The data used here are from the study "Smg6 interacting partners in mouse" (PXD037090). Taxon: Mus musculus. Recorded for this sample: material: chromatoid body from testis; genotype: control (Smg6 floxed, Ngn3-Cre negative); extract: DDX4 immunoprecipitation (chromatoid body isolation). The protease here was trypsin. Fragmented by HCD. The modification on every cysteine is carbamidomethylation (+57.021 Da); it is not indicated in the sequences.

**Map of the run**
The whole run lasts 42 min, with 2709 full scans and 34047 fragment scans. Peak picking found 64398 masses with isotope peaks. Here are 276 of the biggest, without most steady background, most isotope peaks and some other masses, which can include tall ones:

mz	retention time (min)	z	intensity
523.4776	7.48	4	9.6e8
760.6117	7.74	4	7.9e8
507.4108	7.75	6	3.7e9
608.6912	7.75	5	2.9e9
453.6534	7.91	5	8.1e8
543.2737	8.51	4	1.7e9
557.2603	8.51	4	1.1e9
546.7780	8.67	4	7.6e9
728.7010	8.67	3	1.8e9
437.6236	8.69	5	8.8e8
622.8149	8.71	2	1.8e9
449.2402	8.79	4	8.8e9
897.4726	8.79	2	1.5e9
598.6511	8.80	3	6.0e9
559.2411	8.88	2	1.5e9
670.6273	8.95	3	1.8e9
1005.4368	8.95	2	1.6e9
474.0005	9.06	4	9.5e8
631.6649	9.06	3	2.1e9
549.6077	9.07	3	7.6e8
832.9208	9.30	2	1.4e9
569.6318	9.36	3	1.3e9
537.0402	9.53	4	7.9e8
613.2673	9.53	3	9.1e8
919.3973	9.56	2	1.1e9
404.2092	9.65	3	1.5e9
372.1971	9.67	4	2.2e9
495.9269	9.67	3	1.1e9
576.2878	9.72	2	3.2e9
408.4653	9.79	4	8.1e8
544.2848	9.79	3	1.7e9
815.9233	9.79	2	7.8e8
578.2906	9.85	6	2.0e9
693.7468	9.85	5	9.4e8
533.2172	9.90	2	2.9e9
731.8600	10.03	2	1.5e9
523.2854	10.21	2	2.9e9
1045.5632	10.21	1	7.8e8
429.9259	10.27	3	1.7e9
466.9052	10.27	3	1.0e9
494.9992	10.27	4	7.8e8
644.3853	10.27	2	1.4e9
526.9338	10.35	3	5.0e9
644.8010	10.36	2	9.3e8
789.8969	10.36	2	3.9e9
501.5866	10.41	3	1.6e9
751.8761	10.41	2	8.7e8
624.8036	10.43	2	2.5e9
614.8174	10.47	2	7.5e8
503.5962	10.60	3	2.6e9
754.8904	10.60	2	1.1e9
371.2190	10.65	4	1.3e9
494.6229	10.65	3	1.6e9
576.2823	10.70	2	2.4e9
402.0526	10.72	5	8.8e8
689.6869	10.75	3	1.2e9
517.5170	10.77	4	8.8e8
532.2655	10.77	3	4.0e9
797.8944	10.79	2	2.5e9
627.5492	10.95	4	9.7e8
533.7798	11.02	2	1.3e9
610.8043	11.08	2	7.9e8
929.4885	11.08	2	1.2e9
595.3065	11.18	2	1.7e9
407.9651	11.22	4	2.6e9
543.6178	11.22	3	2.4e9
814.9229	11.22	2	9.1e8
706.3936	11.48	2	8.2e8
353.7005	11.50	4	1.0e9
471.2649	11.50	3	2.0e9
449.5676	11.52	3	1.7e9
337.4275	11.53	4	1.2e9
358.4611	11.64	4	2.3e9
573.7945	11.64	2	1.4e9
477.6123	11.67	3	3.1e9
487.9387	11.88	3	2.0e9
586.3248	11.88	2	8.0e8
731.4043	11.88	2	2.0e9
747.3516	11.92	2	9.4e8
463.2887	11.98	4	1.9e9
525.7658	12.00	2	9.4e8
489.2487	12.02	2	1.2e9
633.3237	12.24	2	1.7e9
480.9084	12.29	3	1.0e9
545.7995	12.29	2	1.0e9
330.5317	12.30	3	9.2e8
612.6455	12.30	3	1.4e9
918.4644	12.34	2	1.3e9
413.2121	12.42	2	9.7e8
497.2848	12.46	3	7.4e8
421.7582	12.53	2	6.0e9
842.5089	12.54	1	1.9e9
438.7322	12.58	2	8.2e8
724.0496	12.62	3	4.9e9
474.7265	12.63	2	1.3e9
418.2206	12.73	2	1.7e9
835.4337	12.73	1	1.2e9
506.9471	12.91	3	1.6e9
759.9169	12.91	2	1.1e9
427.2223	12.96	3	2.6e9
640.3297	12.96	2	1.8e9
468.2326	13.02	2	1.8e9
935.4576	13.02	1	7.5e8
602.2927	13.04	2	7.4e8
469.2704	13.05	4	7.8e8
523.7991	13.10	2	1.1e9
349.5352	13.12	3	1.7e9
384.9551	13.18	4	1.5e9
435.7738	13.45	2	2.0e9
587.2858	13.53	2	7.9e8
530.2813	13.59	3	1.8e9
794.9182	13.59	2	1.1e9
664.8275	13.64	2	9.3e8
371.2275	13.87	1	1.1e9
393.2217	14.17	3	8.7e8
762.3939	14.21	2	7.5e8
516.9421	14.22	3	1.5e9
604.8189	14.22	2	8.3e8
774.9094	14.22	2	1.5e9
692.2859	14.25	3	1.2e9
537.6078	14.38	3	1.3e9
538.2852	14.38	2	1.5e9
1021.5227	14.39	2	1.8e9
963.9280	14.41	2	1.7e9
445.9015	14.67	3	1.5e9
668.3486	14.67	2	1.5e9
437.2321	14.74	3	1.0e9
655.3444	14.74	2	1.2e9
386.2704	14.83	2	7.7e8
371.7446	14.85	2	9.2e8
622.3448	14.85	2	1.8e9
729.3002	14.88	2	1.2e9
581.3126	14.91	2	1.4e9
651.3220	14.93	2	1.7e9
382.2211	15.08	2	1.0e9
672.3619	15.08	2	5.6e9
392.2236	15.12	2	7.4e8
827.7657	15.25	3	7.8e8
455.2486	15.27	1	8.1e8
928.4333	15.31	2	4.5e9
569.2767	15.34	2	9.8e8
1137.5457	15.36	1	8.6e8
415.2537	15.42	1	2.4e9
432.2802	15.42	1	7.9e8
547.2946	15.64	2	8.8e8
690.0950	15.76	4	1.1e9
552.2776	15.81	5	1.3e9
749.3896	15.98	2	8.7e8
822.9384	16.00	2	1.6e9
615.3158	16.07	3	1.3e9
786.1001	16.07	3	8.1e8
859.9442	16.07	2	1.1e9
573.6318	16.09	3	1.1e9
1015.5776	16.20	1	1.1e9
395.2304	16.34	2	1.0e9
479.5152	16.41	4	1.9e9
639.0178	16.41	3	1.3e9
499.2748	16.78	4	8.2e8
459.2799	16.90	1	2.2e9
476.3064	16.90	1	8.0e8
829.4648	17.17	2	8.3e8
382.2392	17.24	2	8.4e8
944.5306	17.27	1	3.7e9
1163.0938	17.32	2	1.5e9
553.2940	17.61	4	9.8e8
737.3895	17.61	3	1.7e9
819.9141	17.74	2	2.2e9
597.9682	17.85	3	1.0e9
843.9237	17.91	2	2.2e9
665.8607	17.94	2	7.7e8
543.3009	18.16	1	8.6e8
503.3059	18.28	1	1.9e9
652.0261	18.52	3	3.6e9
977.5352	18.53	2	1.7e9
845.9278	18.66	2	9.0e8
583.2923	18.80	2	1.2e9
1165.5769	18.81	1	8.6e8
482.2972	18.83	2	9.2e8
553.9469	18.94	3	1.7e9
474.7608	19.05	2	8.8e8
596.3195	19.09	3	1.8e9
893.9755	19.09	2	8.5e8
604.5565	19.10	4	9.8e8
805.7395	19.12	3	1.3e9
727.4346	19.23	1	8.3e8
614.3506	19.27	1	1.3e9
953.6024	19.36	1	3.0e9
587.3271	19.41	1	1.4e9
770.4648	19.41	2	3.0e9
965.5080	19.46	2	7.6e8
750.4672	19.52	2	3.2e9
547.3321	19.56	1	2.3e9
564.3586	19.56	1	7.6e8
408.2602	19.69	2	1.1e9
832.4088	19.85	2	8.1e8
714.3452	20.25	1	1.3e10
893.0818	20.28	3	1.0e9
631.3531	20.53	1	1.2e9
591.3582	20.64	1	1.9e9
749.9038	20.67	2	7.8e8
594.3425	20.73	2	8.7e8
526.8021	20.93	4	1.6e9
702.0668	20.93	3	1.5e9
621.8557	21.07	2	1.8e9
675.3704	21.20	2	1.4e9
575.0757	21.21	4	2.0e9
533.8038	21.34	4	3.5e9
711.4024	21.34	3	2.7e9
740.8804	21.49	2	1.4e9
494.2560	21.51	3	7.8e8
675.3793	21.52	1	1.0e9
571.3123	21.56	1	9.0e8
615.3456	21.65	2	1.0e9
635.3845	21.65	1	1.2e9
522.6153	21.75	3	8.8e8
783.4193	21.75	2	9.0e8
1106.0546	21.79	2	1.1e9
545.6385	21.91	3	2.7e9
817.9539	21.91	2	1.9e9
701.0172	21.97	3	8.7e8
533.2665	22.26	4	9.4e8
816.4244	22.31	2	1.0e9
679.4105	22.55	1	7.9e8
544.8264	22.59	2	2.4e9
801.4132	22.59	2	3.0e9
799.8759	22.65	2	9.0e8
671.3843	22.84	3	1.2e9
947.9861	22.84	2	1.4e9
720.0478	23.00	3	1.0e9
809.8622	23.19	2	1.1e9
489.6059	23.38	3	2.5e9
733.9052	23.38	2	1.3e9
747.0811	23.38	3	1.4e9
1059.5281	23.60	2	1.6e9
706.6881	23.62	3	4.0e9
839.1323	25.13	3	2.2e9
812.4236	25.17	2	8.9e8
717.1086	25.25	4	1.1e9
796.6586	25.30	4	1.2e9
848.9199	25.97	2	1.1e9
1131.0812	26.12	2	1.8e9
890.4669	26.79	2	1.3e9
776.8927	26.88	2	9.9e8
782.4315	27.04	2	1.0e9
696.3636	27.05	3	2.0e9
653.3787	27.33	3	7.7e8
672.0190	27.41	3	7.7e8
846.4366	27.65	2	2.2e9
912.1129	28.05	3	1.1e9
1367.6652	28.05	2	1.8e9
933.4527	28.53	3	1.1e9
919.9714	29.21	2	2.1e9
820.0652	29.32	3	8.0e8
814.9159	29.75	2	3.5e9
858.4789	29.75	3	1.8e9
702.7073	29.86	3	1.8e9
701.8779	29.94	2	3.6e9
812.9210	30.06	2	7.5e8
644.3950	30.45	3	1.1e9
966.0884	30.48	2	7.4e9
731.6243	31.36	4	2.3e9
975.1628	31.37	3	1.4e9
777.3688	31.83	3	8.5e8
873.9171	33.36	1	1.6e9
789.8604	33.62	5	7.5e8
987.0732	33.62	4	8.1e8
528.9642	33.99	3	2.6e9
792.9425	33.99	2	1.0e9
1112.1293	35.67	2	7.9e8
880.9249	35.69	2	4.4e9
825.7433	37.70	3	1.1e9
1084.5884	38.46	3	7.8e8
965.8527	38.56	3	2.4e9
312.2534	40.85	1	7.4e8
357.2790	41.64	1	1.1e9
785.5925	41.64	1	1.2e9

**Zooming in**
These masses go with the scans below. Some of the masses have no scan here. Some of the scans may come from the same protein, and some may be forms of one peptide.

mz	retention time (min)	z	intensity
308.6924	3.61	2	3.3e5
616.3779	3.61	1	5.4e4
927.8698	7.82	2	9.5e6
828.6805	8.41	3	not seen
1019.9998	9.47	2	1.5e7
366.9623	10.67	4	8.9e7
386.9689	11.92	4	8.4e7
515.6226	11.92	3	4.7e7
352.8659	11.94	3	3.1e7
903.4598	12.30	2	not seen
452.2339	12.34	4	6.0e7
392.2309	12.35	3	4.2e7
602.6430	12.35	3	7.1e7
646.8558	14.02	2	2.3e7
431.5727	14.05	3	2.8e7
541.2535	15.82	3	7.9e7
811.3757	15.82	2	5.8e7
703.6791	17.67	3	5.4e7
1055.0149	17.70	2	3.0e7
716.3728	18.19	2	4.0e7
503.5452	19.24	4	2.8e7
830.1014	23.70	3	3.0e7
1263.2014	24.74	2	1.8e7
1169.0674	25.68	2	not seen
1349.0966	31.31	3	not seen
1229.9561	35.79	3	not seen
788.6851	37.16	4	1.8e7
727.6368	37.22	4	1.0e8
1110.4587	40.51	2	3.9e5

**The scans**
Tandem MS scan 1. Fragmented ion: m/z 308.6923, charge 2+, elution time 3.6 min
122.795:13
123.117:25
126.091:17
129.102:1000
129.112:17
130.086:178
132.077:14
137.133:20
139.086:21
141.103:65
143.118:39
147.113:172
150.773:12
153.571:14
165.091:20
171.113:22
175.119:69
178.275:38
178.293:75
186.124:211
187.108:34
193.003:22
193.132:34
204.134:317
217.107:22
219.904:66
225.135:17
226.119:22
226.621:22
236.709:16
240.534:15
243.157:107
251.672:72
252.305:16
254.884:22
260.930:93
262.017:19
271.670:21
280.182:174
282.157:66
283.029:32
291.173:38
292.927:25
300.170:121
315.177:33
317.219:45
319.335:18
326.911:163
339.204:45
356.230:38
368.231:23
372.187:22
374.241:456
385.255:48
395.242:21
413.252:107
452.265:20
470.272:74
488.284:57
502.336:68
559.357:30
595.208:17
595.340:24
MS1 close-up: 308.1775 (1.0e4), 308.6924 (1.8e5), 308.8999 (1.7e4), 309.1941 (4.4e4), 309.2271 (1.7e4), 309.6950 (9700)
Best candidate: GGKGLGK (prob. 99%)
Source protein: Histone H4 (H4c1, P62806)
Annotation: [(129.102, "y1-H2O+"), (130.086, "y1-NH3+"), (143.118, "internal GL-CO"), (147.113, "y1+"), (171.113, "internal GL"), (186.124, "y2-H2O+"), (187.108, "y2-NH3+"), (204.134, "y2+"), (225.135, "b3-H2O+"), (226.119, "b3-NH3+"), (243.157, "y5-NH3++"), (251.672, "y5++"), (271.670, "y6-NH3++"), (280.182, "y6++"), (282.157, "b4-H2O+"), (300.170, "b4+"), (317.219, "y3+"), (356.230, "y4-H2O+"), (374.241, "y4+"), (385.255, "a5+"), (395.242, "b5-H2O+"), (413.252, "b5+"), (452.265, "b6-H2O+"), (470.272, "b6+"), (502.336, "y5+"), (559.357, "y6+")]

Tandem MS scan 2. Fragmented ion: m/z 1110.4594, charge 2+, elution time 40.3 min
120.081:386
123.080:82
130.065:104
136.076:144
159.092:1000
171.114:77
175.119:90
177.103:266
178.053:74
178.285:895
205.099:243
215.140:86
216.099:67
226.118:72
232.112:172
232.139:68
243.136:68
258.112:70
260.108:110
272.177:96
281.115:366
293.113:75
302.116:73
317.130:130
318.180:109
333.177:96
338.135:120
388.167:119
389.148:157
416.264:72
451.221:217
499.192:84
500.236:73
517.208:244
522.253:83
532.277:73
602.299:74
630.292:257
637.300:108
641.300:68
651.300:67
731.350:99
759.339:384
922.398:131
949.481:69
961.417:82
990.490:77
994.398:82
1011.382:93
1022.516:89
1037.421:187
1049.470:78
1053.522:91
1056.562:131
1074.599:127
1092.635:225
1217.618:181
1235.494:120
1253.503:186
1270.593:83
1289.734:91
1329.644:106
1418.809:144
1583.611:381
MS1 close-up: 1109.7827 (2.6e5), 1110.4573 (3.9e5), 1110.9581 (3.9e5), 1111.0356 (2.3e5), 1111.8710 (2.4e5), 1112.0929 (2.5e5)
Best candidate: CVGAELEYDSEQSDWLGFD (prob. 99%)
Source protein: Adipose-secreted signaling protein (Adissp, Q9D1K7)
Annotation: [(120.081, "imm F"), (136.076, "imm Y"), (159.092, "imm W"), (171.114, "internal LG"), (177.103, "internal GF-CO"), (205.099, "internal GF"), (215.140, "internal EL-CO"), (216.099, "internal QS"), (232.112, "a2+"), (243.136, "internal EL"), (260.108, "b2+"), (281.115, "y2+"), (293.113, "internal EY"), (302.116, "internal DW"), (317.130, "b3+"), (318.180, "internal LGF"), (338.135, "y3+"), (388.167, "b4+"), (389.148, "internal SDW"), (451.221, "y4+"), (499.192, "b5-H2O+"), (517.208, "b5+"), (602.299, "a6+"), (630.292, "b6+"), (637.300, "y5+"), (759.339, "b7+"), (922.398, "b8+"), (1037.421, "b9+"), (1235.494, "b11-H2O+"), (1253.503, "b11+"), (1583.611, "b14+")]

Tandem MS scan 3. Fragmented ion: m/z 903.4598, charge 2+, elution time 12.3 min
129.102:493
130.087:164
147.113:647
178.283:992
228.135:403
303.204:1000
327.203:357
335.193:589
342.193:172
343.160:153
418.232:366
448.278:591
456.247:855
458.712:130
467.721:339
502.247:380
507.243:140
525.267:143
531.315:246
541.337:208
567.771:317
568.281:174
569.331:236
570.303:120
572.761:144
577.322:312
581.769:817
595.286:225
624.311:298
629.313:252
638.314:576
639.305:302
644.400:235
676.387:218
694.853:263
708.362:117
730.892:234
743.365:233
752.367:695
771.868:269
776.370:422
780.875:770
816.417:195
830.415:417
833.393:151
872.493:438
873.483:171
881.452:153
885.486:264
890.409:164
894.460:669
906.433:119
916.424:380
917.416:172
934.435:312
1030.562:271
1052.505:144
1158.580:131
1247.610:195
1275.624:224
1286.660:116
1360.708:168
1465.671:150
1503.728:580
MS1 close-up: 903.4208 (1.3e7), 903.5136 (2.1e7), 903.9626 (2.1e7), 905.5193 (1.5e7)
Best candidate: VMDRHHGTPMLLDGVK (prob. 99%)
Source protein: Adipose-secreted signaling protein (Adissp, Q9D1K7)
Annotation: [(129.102, "y1-H2O+"), (130.087, "y1-NH3+"), (147.113, "y1+"), (303.204, "y3+"), (418.232, "y4+"), (458.712, "b8-H2O++"), (467.721, "b8++"), (502.247, "b4+"), (507.243, "b9-H2O++"), (531.315, "y5+"), (572.761, "b10-H2O++"), (581.769, "b10++"), (638.314, "b11++"), (639.305, "b5+"), (644.400, "y6+"), (694.853, "b12++"), (730.892, "y13++"), (743.365, "b13-H2O++"), (752.367, "b13++"), (771.868, "b14-H2O++"), (776.370, "b6+"), (780.875, "b14++"), (830.415, "b15++"), (833.393, "b7+"), (872.493, "y8+"), (894.460, "prec-H2O++"), (916.424, "b8-H2O+"), (917.416, "b8-NH3+"), (934.435, "b8+"), (1030.562, "y10+"), (1247.610, "a11+"), (1275.624, "b11+"), (1286.660, "y12-H2O+"), (1503.728, "b13+")]

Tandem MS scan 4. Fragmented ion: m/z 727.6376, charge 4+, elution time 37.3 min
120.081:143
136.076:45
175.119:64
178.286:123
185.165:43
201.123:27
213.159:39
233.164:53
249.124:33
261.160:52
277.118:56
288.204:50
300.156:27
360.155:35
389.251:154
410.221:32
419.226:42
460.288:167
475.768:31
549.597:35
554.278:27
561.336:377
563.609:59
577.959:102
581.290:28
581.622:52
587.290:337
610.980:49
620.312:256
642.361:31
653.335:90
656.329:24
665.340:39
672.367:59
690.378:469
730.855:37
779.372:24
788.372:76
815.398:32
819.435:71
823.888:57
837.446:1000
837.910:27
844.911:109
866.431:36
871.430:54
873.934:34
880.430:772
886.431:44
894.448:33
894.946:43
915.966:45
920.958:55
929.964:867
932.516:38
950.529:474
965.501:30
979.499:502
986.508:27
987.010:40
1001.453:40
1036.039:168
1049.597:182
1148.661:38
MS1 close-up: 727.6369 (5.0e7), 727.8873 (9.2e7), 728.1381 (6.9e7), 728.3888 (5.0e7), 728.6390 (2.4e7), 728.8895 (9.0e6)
Best candidate: no peptide assigned

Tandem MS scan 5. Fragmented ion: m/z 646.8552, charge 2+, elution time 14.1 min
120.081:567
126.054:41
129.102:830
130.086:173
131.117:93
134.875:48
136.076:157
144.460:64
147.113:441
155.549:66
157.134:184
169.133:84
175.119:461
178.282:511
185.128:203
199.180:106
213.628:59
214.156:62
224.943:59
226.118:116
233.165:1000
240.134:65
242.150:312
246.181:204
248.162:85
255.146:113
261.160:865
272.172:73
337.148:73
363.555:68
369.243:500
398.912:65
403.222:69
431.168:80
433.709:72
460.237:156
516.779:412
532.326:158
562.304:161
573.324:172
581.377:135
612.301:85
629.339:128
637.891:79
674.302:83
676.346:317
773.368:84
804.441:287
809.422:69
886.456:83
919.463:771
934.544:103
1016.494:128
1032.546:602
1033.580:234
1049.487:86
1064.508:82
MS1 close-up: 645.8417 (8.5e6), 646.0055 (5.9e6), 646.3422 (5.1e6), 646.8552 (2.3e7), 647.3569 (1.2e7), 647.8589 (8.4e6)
Best candidate: FLIDKNGCVVK (prob. 99%)
Source protein: Phospholipid hydroperoxide glutathione peroxidase GPX4 (Gpx4, O70325)
Annotation: [(120.081, "imm F"), (129.102, "y1-H2O+"), (130.086, "y1-NH3+"), (147.113, "y1+"), (233.165, "a2+"), (246.181, "y2+"), (261.160, "b2+"), (431.168, "internal NGCV"), (460.237, "y8++"), (516.779, "y9++"), (562.304, "y5+"), (573.324, "y10++"), (676.346, "y6+"), (804.441, "y7+"), (919.463, "y8+"), (1032.546, "y9+")]

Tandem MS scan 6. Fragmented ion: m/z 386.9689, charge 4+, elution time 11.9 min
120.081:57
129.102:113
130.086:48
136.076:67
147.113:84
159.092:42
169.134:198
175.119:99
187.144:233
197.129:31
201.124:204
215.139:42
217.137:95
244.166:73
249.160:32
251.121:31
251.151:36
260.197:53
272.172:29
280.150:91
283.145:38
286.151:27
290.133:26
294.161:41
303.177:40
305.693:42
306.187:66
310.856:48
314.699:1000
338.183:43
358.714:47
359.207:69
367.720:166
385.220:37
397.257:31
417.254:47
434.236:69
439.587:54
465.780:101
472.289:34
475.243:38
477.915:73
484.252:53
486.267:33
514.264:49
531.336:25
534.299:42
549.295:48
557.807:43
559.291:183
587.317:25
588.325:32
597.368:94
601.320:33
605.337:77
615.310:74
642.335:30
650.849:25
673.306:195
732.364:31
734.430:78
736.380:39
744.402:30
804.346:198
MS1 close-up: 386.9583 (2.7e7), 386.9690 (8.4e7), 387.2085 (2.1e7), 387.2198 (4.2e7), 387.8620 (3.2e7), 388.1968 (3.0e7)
Best candidate: DIRETPVHSLHLK (prob. 99%)
Source protein: Adipose-secreted signaling protein (Adissp, Q9D1K7)
Annotation: [(129.102, "y1-H2O+"), (130.086, "y1-NH3+"), (147.113, "y1+"), (201.124, "a2+"), (260.197, "y2+"), (310.856, "y8+++"), (338.183, "internal HSL"), (358.714, "y6-H2O++"), (359.207, "y6-NH3++"), (367.720, "y6++"), (385.220, "b3+"), (397.257, "y3+"), (417.254, "y7++"), (439.587, "y11+++"), (465.780, "y8++"), (475.243, "internal HSLH"), (484.252, "internal RETP"), (486.267, "a4+"), (514.264, "b4+"), (587.317, "a5+"), (597.368, "y5+"), (615.310, "b5+"), (734.430, "y6+")]

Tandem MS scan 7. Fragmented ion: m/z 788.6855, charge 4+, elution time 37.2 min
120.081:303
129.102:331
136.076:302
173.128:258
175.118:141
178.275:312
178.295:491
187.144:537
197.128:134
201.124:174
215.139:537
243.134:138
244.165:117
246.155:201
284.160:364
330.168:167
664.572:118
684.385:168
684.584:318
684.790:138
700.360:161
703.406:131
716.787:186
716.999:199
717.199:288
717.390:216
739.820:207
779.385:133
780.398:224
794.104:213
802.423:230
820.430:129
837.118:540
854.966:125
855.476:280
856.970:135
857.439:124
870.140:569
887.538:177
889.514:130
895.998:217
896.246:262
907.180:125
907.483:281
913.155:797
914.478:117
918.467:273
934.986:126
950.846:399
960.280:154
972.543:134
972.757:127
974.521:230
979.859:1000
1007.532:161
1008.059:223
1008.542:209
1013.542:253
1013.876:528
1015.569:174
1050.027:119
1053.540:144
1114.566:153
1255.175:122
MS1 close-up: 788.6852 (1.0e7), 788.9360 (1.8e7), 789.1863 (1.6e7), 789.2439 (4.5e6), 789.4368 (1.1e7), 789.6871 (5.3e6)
Best candidate: ITSLEVENQNLRGVVQDLQQAISKLEAR (prob. 90%)
Source protein: Isoform 3 of Elongation factor 1-delta (Eef1d, P57776-3) (or a close relative)
Annotation: [(175.118, "y1+"), (187.144, "a2+"), (197.128, "b2-H2O+"), (215.139, "b2+"), (246.155, "y2+"), (284.160, "b3-H2O+"), (330.168, "internal SLE"), (703.406, "y6+"), (794.104, "y21+++"), (837.118, "y22+++"), (870.140, "y23+++"), (913.155, "y24+++"), (950.846, "y25+++"), (979.859, "y26+++"), (1013.542, "y27+++"), (1013.876, "y27+++ M+1"), (1255.175, "y22++")]

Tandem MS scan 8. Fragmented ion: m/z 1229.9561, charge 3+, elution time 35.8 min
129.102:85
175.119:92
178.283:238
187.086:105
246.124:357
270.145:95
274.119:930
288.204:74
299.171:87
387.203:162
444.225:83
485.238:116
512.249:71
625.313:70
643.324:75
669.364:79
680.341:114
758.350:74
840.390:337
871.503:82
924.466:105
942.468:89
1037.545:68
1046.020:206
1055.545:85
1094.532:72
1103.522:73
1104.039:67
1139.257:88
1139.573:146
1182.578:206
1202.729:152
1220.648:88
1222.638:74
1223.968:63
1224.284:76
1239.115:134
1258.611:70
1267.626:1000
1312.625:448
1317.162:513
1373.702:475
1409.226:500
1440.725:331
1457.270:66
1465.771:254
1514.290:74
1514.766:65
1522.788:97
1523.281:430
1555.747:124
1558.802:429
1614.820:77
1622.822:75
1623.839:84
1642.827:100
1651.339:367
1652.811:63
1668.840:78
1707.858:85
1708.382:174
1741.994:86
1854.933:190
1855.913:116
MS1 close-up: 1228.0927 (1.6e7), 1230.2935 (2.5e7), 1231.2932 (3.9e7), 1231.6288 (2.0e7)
Best candidate: SWLGQADLALVGLSADHVWLDKPLFDQAESSYR (prob. 99%)
Source protein: Isoform 3 of Elongation factor 1-delta (Eef1d, P57776-3) (or a close relative)
Annotation: [(175.119, "y1+"), (246.124, "a2+"), (274.119, "b2+"), (299.171, "internal LGQ"), (387.203, "b3+"), (444.225, "b4+"), (512.249, "y4+"), (625.313, "b6-H2O+"), (643.324, "b6+"), (758.350, "b7+"), (840.390, "y7+"), (924.466, "b9-H2O+"), (942.468, "b9+"), (1037.545, "b10-H2O+"), (1046.020, "y17++"), (1055.545, "b10+"), (1094.532, "y18-H2O++"), (1103.522, "y18++"), (1182.578, "y20++"), (1223.968, "prec-H2O+++"), (1224.284, "prec-NH3+++"), (1239.115, "y21++"), (1258.611, "y22-H2O++"), (1267.626, "y22++"), (1312.625, "y11+"), (1317.162, "y23++"), (1373.702, "y24++"), (1409.226, "y25++"), (1440.725, "y12+"), (1457.270, "y26-NH3++"), (1465.771, "y26++"), (1514.290, "y27-H2O++"), (1514.766, "y27-NH3++"), (1523.281, "y27++"), (1555.747, "y13+"), (1558.802, "y28++"), (1622.822, "y29++"), (1623.839, "b30-NH3++"), (1642.827, "y30-NH3++"), (1651.339, "y30++"), (1668.840, "y14+"), (1707.858, "y31++"), (1854.933, "y15+")]

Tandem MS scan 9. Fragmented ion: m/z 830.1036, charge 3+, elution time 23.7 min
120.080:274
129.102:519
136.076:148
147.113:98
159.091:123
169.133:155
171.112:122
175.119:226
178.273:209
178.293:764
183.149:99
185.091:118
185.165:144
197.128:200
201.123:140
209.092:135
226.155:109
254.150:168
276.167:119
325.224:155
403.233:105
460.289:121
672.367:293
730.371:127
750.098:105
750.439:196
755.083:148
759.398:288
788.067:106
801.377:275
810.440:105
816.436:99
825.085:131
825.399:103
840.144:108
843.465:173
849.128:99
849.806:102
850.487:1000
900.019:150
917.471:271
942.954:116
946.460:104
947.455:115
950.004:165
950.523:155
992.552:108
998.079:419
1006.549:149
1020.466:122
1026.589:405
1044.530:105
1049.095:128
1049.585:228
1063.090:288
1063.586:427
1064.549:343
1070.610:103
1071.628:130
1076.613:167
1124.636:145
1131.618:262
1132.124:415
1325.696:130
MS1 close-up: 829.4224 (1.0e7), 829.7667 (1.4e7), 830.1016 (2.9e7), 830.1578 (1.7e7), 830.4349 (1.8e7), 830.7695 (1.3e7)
Best candidate: no confident match

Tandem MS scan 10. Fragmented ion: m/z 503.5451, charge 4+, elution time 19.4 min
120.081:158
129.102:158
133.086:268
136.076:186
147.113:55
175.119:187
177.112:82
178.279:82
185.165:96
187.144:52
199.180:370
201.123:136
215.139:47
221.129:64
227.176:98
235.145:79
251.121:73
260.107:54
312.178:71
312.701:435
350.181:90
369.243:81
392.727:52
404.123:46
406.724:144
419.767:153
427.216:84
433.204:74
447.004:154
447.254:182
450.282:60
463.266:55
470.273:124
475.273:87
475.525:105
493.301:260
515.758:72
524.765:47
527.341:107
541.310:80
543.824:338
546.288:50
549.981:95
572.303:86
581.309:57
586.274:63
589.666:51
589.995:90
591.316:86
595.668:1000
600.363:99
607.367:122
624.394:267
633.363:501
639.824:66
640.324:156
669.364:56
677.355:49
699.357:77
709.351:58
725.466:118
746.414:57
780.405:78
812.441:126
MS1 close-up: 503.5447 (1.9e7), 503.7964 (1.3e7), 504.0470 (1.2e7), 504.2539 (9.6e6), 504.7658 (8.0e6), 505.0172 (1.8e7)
Best candidate: ILHRYEITFTLPPVRR (prob. 99%)
Source protein: Adipose-secreted signaling protein (Adissp, Q9D1K7)
Annotation: [(120.081, "imm F"), (136.076, "imm Y"), (175.119, "y1+"), (187.144, "internal IT-CO"), (199.180, "a2+"), (215.139, "internal IT"), (227.176, "b2+"), (312.701, "y5++"), (369.243, "y6++"), (406.724, "b6++"), (419.767, "y7++"), (447.004, "y14++++"), (447.254, "y14++++ M+1"), (450.282, "internal PPVR"), (463.266, "b7++"), (475.273, "y15++++"), (475.525, "y15++++ M+1"), (493.301, "y8++"), (527.341, "y4+"), (543.824, "y9++"), (549.981, "y13+++"), (586.274, "internal HRYE"), (595.668, "y14+++"), (600.363, "y10++"), (607.367, "y5-NH3+"), (624.394, "y5+"), (633.363, "y15+++"), (746.414, "y12++"), (812.441, "b6+")]

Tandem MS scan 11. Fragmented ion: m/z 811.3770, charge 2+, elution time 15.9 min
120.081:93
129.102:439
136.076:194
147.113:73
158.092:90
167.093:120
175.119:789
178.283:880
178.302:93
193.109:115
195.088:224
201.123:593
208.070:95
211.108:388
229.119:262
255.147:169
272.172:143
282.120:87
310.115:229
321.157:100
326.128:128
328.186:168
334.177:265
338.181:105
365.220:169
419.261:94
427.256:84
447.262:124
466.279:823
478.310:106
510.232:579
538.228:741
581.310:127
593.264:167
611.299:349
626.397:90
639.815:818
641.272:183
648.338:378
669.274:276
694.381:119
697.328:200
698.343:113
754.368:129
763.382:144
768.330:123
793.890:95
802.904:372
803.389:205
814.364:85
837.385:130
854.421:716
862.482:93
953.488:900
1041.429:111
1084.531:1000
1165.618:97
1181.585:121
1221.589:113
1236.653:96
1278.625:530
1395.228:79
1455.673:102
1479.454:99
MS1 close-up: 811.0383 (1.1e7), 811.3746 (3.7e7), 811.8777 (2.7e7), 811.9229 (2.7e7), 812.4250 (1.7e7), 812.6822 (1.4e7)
Best candidate: DIDGHMVCLDKYR (prob. 99%)
Source protein: Phospholipid hydroperoxide glutathione peroxidase GPX4 (Gpx4, O70325)
Annotation: [(136.076, "imm Y"), (158.092, "y1-NH3+"), (167.093, "internal GH-CO"), (175.119, "y1+"), (195.088, "internal GH"), (201.123, "a2+"), (211.108, "b2-H2O+"), (229.119, "b2+"), (310.115, "internal DGH"), (321.157, "y2-NH3+"), (326.128, "b6-H2O++"), (338.181, "y2+"), (466.279, "y3+"), (510.232, "a5+"), (538.228, "b5+"), (581.310, "y4+"), (611.299, "y9++"), (639.815, "y10++"), (641.272, "a6+"), (669.274, "b6+"), (694.381, "y5+"), (697.328, "y11++"), (768.330, "b7+"), (837.385, "y6-NH3+"), (854.421, "y6+"), (953.488, "y7+"), (1041.429, "b9+"), (1084.531, "y8+"), (1221.589, "y9+"), (1278.625, "y10+")]

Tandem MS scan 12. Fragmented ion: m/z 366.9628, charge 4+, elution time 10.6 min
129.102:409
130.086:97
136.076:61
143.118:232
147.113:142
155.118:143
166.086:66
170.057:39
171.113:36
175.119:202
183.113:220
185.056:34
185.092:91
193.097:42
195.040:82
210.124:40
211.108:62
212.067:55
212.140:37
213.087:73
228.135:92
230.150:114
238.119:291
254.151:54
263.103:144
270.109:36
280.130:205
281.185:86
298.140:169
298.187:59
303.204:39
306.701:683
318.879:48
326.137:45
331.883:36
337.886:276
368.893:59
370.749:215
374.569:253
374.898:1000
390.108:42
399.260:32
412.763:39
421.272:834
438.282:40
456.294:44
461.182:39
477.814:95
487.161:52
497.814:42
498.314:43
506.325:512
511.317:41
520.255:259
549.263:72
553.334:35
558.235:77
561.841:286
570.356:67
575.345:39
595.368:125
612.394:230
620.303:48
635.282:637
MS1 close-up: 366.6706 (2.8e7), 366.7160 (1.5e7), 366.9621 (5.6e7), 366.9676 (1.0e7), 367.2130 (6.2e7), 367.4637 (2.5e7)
Best candidate: DN[Ammonia-loss]IQGITKPAIRR (prob. 45%); else DNIQ[Ammonia-loss]GITKPAIRR (prob. 30%)
Source protein: Histone H4 (H4c1, P62806), if the peptide is right
Annotation, taking the likeliest candidate: [(143.118, "internal GI-CO"), (171.113, "internal GI"), (175.119, "y1+"), (183.113, "internal N[Ammonia-loss]I-CO"), (185.056, "a2+"), (195.040, "b2-H2O+"), (211.108, "internal N[Ammonia-loss]I"), (212.140, "internal TK-H2O"), (230.150, "internal TK"), (281.185, "y7+++"), (298.140, "a3+"), (298.187, "y5-NH3++"), (306.701, "y5++"), (318.879, "y8+++"), (326.137, "b3+"), (337.886, "y9+++"), (370.749, "y6++"), (412.763, "y7-NH3++"), (421.272, "y7++"), (438.282, "internal PAIR"), (477.814, "y8++"), (497.814, "y9-NH3++"), (498.314, "y4-NH3+"), (506.325, "y9++"), (561.841, "y10-NH3++"), (570.356, "y10++"), (595.368, "y5-NH3+"), (612.394, "y5+")]

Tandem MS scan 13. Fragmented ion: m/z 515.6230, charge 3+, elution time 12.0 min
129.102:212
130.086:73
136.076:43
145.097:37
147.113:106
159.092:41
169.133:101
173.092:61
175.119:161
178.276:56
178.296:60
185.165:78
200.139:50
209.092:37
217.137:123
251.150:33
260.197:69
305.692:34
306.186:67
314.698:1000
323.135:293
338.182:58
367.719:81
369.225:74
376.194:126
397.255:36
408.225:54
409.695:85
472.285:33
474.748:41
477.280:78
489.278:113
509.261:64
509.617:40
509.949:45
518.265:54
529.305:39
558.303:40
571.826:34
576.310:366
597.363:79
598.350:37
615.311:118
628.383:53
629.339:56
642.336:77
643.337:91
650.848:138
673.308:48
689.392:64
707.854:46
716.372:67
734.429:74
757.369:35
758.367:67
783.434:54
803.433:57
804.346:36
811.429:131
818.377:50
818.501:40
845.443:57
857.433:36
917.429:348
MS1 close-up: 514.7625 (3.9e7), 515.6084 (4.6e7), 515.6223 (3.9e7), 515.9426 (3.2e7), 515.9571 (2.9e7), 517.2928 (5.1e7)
The same neutral mass as scan 6, in a different charge state and at about the same time. Shared peaks include scan 6's b5+, y1+, y2+, y3+, y6+ and y6++.
Best candidate: DIRETPVHSLHLK (prob. 99%)
Source protein: Adipose-secreted signaling protein (Adissp, Q9D1K7)
Annotation: [(129.102, "y1-H2O+"), (130.086, "y1-NH3+"), (147.113, "y1+"), (260.197, "y2+"), (367.719, "y6++"), (397.255, "y3+"), (474.748, "b8++"), (477.280, "y12+++"), (509.261, "b9-H2O++"), (509.617, "prec-H2O+++"), (509.949, "prec-NH3+++"), (518.265, "b9++"), (615.311, "b5+"), (643.337, "b11++"), (734.429, "y6+"), (783.434, "a7+"), (811.429, "b7+")]

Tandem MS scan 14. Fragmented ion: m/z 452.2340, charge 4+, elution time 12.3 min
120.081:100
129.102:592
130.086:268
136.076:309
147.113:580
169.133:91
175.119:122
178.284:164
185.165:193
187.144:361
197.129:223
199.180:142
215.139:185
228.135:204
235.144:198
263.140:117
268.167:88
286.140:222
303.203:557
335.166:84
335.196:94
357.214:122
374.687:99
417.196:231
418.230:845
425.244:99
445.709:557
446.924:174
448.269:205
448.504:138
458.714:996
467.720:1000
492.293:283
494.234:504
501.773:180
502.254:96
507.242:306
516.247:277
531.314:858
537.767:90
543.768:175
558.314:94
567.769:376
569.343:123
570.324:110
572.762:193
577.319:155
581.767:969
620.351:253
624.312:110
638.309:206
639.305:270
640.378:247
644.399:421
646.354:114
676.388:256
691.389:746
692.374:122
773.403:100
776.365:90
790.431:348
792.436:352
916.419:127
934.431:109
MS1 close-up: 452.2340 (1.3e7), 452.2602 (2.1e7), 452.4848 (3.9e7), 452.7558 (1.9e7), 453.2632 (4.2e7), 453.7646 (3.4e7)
Same neutral mass as scan 3, at another charge and at about the same time. Recurring here: that scan's b8++, b10++, b11++, y1+, y3+, y4+, y5+ and y6+.
Best candidate: VMDRHHGTPMLLDGVK (prob. 99%)
Source protein: Adipose-secreted signaling protein (Adissp, Q9D1K7)
Annotation: [(129.102, "y1-H2O+"), (130.086, "y1-NH3+"), (147.113, "y1+"), (286.140, "internal LDG"), (303.203, "y3+"), (417.196, "b7++"), (418.230, "y4+"), (458.714, "b8-H2O++"), (467.720, "b8++"), (507.242, "b9-H2O++"), (516.247, "b9++"), (531.314, "y5+"), (572.762, "b10-H2O++"), (581.767, "b10++"), (638.309, "b11++"), (639.305, "b5+"), (644.399, "y6+"), (776.365, "b6+"), (916.419, "b8-H2O+"), (934.431, "b8+")]

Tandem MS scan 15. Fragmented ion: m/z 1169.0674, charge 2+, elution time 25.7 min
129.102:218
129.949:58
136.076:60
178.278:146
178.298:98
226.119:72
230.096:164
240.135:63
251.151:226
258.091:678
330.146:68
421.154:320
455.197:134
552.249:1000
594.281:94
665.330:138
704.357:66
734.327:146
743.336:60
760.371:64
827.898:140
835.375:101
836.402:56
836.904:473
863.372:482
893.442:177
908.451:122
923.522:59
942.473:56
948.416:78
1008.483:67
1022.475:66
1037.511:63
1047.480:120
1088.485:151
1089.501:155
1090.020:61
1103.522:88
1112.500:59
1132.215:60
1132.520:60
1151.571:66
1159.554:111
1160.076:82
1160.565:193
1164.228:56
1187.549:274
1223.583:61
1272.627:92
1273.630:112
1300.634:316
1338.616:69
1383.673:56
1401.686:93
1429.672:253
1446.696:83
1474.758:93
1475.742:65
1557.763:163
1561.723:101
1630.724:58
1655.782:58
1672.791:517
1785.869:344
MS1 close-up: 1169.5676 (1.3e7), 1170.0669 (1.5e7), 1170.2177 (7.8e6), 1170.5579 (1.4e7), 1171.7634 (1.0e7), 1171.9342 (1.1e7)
Best candidate: RYGPMEEPQVIEKDLPCYL (prob. 99%)
Source protein: Phospholipid hydroperoxide glutathione peroxidase GPX4 (Gpx4, O70325)
Annotation: [(136.076, "imm Y"), (226.119, "internal PQ"), (230.096, "internal PC-CO"), (258.091, "internal PC"), (421.154, "internal PCY"), (455.197, "y3+"), (552.249, "y4+"), (594.281, "b10++"), (665.330, "y5+"), (734.327, "b6+"), (827.898, "b14-H2O++"), (835.375, "a7+"), (836.904, "b14++"), (863.372, "b7+"), (893.442, "b15++"), (908.451, "y7+"), (1037.511, "y8+"), (1088.485, "b9+"), (1103.522, "b18++"), (1159.554, "a10+"), (1160.565, "prec-NH3++"), (1187.549, "b10+"), (1300.634, "b11+"), (1401.686, "a12+"), (1429.672, "b12+"), (1474.758, "y12+"), (1557.763, "b13+"), (1655.782, "b14-NH3+"), (1672.791, "b14+"), (1785.869, "b15+")]

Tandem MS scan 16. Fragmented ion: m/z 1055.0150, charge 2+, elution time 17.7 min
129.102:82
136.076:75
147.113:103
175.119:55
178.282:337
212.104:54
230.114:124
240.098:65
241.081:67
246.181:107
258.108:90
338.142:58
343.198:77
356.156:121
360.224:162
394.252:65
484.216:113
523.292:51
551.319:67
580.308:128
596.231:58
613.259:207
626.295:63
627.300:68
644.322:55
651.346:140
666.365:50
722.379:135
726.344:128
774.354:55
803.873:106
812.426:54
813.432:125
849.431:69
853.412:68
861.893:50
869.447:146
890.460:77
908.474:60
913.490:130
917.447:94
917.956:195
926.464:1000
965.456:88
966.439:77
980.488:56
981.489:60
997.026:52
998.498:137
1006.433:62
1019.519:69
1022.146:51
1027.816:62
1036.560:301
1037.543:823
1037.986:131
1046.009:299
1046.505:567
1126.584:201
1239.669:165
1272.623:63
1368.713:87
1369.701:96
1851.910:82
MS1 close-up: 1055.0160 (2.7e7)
Best candidate: QEPGSNQEIKEFAAGYNVK (prob. 99%)
Source protein: Phospholipid hydroperoxide glutathione peroxidase GPX4 (Gpx4, O70325)
Annotation: [(129.102, "y1-H2O+"), (136.076, "imm Y"), (147.113, "y1+"), (230.114, "a2+"), (240.098, "b2-H2O+"), (241.081, "b2-NH3+"), (246.181, "y2+"), (258.108, "b2+"), (343.198, "y3-NH3+"), (356.156, "internal PGSN"), (360.224, "y3+"), (484.216, "internal PGSNQ"), (523.292, "y4+"), (580.308, "y5+"), (596.231, "b6-NH3+"), (613.259, "b6+"), (651.346, "y6+"), (722.379, "y7+"), (849.431, "y15++"), (869.447, "y8+"), (917.447, "y17-H2O++"), (917.956, "y17-NH3++"), (926.464, "y17++"), (980.488, "y9-H2O+"), (981.489, "y9-H2O+ M+1"), (998.498, "y9+"), (1046.009, "prec-H2O++"), (1046.505, "prec-NH3++"), (1126.584, "y10+"), (1239.669, "y11+"), (1368.713, "y12+"), (1851.910, "y17+")]

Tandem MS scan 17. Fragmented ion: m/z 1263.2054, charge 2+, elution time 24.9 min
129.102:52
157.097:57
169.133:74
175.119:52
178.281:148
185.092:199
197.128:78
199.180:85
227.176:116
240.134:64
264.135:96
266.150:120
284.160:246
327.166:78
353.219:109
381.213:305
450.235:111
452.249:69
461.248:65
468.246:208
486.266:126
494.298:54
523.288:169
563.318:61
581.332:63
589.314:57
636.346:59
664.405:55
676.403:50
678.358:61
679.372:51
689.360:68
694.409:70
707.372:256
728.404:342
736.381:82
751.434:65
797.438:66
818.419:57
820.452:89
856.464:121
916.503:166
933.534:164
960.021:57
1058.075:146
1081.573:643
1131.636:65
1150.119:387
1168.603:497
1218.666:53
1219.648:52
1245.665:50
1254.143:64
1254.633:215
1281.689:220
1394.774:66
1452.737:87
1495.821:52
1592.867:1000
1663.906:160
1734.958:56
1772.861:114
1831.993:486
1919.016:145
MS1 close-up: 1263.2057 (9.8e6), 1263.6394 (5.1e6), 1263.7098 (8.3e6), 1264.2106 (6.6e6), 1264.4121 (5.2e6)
Best candidate: ILPSPVSPAAPTLLSPGAGAPGLGQTR (prob. 99%)
Source protein: Testis-specific serine kinase substrate (Tsks, A0A140LIA8)
Annotation: [(157.097, "internal PS-CO"), (169.133, "internal PV-CO"), (175.119, "y1+"), (185.092, "internal PS"), (197.128, "internal PV"), (199.180, "a2+"), (227.176, "b2+"), (240.134, "internal PAA"), (266.150, "internal SPV-H2O"), (284.160, "internal SPV"), (327.166, "internal SPAA"), (381.213, "internal PSPV"), (452.249, "internal PVSPA"), (461.248, "y4+"), (468.246, "internal PSPVS"), (523.288, "internal PVSPAA"), (676.403, "b7-H2O+"), (694.409, "b7+"), (728.404, "y7+"), (856.464, "y9+"), (916.503, "y20++"), (933.534, "b10+"), (960.021, "y21++"), (1058.075, "y23++"), (1081.573, "y12+"), (1131.636, "b12+"), (1150.119, "y25++"), (1168.603, "y13+"), (1281.689, "y14+"), (1394.774, "y15+"), (1495.821, "y16+"), (1592.867, "y17+"), (1663.906, "y18+"), (1734.958, "y19+"), (1831.993, "y20+"), (1919.016, "y21+")]

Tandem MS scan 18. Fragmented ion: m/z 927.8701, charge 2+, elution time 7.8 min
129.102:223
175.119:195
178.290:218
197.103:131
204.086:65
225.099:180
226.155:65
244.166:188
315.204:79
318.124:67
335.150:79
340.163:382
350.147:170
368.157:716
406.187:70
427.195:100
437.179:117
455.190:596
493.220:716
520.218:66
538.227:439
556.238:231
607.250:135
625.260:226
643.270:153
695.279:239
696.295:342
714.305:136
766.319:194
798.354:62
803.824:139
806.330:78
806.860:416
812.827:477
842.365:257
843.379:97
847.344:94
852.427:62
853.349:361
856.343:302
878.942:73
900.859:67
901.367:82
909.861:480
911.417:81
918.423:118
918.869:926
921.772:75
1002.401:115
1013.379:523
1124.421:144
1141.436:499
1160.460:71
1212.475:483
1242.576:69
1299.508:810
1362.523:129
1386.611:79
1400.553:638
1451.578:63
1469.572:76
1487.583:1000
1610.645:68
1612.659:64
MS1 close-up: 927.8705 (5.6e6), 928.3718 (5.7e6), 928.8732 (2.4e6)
Best candidate: [Acetyl]-TSHSTSAQCSASDSACR (prob. 99%)
Source protein: Protein Mdm4 (Mdm4, O35618)
Annotation: [(175.119, "y1+"), (197.103, "internal SH-CO"), (225.099, "internal SH"), (318.124, "y2-NH3+"), (335.150, "y2+"), (340.163, "a3+"), (350.147, "b3-H2O+"), (368.157, "b3+"), (406.187, "y3+"), (427.195, "a4+"), (437.179, "b4-H2O+"), (455.190, "b4+"), (493.220, "y4+"), (538.227, "b5-H2O+"), (556.238, "b5+"), (625.260, "b6-H2O+"), (643.270, "b6+"), (695.279, "y6+"), (696.295, "b7-H2O+"), (714.305, "b7+"), (766.319, "y7+"), (803.824, "y15-H2O++"), (812.827, "y15++"), (842.365, "b8+"), (847.344, "y16-H2O++"), (853.349, "y8+"), (856.343, "y16++"), (918.869, "prec-H2O++"), (1002.401, "b9+"), (1013.379, "y9+"), (1124.421, "y10-NH3+"), (1141.436, "y10+"), (1160.460, "b11+"), (1212.475, "y11+"), (1299.508, "y12+"), (1362.523, "b13+"), (1400.553, "y13+"), (1469.572, "y14-H2O+"), (1487.583, "y14+")]

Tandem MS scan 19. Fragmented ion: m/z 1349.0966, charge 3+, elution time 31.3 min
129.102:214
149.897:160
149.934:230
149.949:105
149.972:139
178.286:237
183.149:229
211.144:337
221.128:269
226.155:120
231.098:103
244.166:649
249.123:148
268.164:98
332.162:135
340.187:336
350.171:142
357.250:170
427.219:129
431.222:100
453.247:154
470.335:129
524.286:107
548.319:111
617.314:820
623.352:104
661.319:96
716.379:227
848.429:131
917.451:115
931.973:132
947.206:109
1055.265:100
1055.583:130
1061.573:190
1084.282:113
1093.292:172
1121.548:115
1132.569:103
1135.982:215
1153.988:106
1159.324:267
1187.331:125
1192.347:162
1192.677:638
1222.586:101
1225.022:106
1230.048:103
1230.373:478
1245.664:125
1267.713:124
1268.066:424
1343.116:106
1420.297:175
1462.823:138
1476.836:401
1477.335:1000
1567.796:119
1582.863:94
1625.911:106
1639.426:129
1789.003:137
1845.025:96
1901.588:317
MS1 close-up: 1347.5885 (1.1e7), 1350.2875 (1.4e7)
Best candidate: not identified

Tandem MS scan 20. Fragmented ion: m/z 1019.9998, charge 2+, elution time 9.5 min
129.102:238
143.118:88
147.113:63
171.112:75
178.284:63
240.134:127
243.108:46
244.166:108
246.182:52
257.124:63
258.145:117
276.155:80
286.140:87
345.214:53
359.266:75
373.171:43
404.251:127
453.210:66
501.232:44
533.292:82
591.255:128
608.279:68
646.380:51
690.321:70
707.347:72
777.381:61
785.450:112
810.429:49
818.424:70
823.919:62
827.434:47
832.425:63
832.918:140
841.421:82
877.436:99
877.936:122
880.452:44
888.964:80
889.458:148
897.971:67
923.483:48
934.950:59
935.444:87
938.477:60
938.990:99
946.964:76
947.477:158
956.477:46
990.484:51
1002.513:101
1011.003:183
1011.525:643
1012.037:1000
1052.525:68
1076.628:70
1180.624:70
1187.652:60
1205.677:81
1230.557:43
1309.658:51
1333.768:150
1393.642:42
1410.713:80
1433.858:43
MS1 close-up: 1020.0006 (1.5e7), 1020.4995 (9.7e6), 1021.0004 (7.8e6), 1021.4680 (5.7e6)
Best candidate: AVDSQQTEKENYLEKEK (prob. 99%)
Source protein: Shugoshin 2A (Sgo2a, Q7TSY8)
Annotation: [(129.102, "y1-H2O+"), (143.118, "a2+"), (147.113, "y1+"), (171.112, "b2+"), (258.145, "a3+"), (276.155, "y2+"), (286.140, "b3+"), (373.171, "b4+"), (404.251, "y3+"), (501.232, "b5+"), (533.292, "y4+"), (646.380, "y5+"), (877.436, "y14++"), (877.936, "y14++ M+1"), (923.483, "y7+"), (934.950, "y15++"), (935.444, "y15++ M+1"), (1011.003, "prec-H2O++"), (1052.525, "y8+"), (1180.624, "y9+"), (1230.557, "b11+"), (1309.658, "y10+"), (1393.642, "b12+"), (1410.713, "y11+")]

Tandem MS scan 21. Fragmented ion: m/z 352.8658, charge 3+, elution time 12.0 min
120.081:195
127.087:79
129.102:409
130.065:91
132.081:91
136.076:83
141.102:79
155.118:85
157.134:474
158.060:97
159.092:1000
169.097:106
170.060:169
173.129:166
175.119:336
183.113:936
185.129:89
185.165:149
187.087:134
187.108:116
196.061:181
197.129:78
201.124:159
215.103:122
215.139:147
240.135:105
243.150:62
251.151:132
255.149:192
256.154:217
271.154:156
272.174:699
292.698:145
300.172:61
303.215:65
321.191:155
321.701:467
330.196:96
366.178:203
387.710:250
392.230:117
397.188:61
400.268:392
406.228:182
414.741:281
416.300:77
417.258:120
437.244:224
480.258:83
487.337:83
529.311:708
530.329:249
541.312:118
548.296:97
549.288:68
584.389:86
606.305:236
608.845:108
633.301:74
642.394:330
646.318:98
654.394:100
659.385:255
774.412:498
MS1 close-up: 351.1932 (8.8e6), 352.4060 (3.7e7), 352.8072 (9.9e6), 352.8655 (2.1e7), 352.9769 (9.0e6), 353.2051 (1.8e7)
Best candidate: EVWLEKPR (prob. 99%)
Source protein: Isoform 3 of Elongation factor 1-delta (Eef1d, P57776-3) (or a close relative)
Annotation: [(159.092, "imm W"), (175.119, "y1+"), (201.124, "a2+"), (255.149, "y2-NH3+"), (256.154, "y4-H2O++"), (272.174, "y2+"), (321.701, "y5++"), (397.188, "b3-H2O+"), (400.268, "y3+"), (406.228, "y6-NH3++"), (414.741, "y6++"), (529.311, "y4+"), (642.394, "y5+")]

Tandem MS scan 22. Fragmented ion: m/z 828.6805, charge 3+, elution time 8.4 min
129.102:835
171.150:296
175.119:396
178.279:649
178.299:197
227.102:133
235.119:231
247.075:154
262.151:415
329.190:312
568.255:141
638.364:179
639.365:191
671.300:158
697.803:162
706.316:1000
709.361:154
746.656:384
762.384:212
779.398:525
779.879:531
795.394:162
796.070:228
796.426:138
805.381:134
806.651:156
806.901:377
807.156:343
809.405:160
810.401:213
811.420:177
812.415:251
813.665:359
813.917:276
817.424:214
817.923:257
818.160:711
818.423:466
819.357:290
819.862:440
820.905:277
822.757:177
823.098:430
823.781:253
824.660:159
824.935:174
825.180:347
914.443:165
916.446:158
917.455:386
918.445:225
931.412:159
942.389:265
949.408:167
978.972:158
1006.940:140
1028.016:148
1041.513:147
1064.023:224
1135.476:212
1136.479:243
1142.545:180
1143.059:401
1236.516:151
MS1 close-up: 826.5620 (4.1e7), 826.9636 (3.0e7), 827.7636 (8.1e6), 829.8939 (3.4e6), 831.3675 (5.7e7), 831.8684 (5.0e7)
Best candidate: MDPEKSDSEASATGEQDDACKGR (prob. 90%)
Source protein: RIKEN cDNA 1700029H14 gene (1700029H14Rik, E9PY36)
Annotation: [(175.119, "y1+"), (247.075, "b2+"), (697.803, "y13++"), (746.656, "y21+++"), (931.412, "y8-H2O+"), (942.389, "y18++"), (949.408, "y8+"), (1135.476, "y10+"), (1136.479, "y10+ M+1"), (1236.516, "y11+")]

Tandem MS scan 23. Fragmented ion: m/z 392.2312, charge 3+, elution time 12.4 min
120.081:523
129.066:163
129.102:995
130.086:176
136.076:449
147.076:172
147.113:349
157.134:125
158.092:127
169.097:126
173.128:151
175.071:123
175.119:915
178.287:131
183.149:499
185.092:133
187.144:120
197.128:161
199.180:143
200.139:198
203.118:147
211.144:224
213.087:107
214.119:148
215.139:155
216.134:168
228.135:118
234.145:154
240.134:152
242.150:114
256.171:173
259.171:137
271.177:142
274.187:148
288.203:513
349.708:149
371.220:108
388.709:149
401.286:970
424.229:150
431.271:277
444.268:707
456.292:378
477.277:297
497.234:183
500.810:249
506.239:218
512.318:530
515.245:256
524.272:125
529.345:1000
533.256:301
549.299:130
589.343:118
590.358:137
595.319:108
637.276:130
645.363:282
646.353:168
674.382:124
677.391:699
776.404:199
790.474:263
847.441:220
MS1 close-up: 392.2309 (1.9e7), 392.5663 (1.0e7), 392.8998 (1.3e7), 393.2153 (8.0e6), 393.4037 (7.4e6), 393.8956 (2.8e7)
Best candidate: SSLPLSISSRK (prob. 98%)
Source protein: Shugoshin 2A (Sgo2a, Q7TSY8)
Annotation: [(129.102, "y1-H2O+"), (130.086, "y1-NH3+"), (147.076, "a2+"), (147.113, "y1+"), (175.071, "b2+"), (444.268, "y8++"), (477.277, "y4+"), (500.810, "y9++"), (590.358, "y5+"), (677.391, "y6+"), (790.474, "y7+")]

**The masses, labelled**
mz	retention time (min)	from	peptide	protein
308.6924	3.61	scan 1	GGKGLGK	H4c1
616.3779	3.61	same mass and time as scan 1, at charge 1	GGKGLGK	H4c1
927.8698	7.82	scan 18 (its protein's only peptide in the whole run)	[Acetyl]-TSHSTSAQCSASDSACR	Mdm4 (rests on one peptide)
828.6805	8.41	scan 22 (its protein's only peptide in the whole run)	MDPEKSDSEASATGEQDDACKGR	RIKEN cDNA 1700029H14 gene (E9PY36) (rests on one peptide)
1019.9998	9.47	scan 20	AVDSQQTEKENYLEKEK	Sgo2a
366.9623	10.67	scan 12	DN[Ammonia-loss]IQGITKPAIRR (only a guess)	H4c1, if the peptide is right
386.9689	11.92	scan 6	DIRETPVHSLHLK	Adissp
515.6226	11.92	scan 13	DIRETPVHSLHLK	Adissp
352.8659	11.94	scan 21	EVWLEKPR	Eef1d (or a close relative)
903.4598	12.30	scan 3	VMDRHHGTPMLLDGVK	Adissp
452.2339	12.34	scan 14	VMDRHHGTPMLLDGVK	Adissp
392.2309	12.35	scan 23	SSLPLSISSRK	Sgo2a
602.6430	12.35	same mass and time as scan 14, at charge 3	VMDRHHGTPMLLDGVK	Adissp
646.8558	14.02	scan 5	FLIDKNGCVVK	Gpx4
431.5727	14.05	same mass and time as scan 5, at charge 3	FLIDKNGCVVK	Gpx4
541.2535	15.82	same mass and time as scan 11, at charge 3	DIDGHMVCLDKYR	Gpx4
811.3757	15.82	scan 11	DIDGHMVCLDKYR	Gpx4
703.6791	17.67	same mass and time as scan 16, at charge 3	QEPGSNQEIKEFAAGYNVK	Gpx4
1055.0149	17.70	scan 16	QEPGSNQEIKEFAAGYNVK	Gpx4
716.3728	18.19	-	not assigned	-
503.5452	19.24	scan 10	ILHRYEITFTLPPVRR	Adissp
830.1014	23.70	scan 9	not assigned	-
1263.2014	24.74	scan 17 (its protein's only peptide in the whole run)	ILPSPVSPAAPTLLSPGAGAPGLGQTR	Tsks (rests on one peptide)
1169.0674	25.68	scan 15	RYGPMEEPQVIEKDLPCYL	Gpx4
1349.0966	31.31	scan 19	not assigned	-
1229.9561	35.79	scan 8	SWLGQADLALVGLSADHVWLDKPLFDQAESSYR	Eef1d (or a close relative)
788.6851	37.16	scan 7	ITSLEVENQNLRGVVQDLQQAISKLEAR	Eef1d (or a close relative)
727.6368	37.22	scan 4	not assigned	-
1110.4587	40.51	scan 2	CVGAELEYDSEQSDWLGFD	Adissp

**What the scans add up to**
- Scans 2, 3, 6, 10, 13 and 14: 4 peptides of Adipose-secreted signaling protein (Adissp, Q9D1K7). These scans cover residues 60-75, 79-91 and 140-174 of its 174 residues.
- Scans 5, 11, 15 and 16: 4 peptides of Phospholipid hydroperoxide glutathione peroxidase GPX4 (Gpx4, O70325). These scans cover residues 48-60, 108-126 and 168-197 of its 197 residues.
- Scans 7, 8 and 21: 3 peptides of Isoform 3 of Elongation factor 1-delta (Eef1d, P57776-3). These scans cover residues 105-137, 244-251 and 463-490 of its 660 residues. Each could also come from a close relative.
- Scans 20 and 23: 2 peptides of Shugoshin 2A (Sgo2a, Q7TSY8). These scans cover residues 1005-1021 and 1056-1066 of its 1164 residues.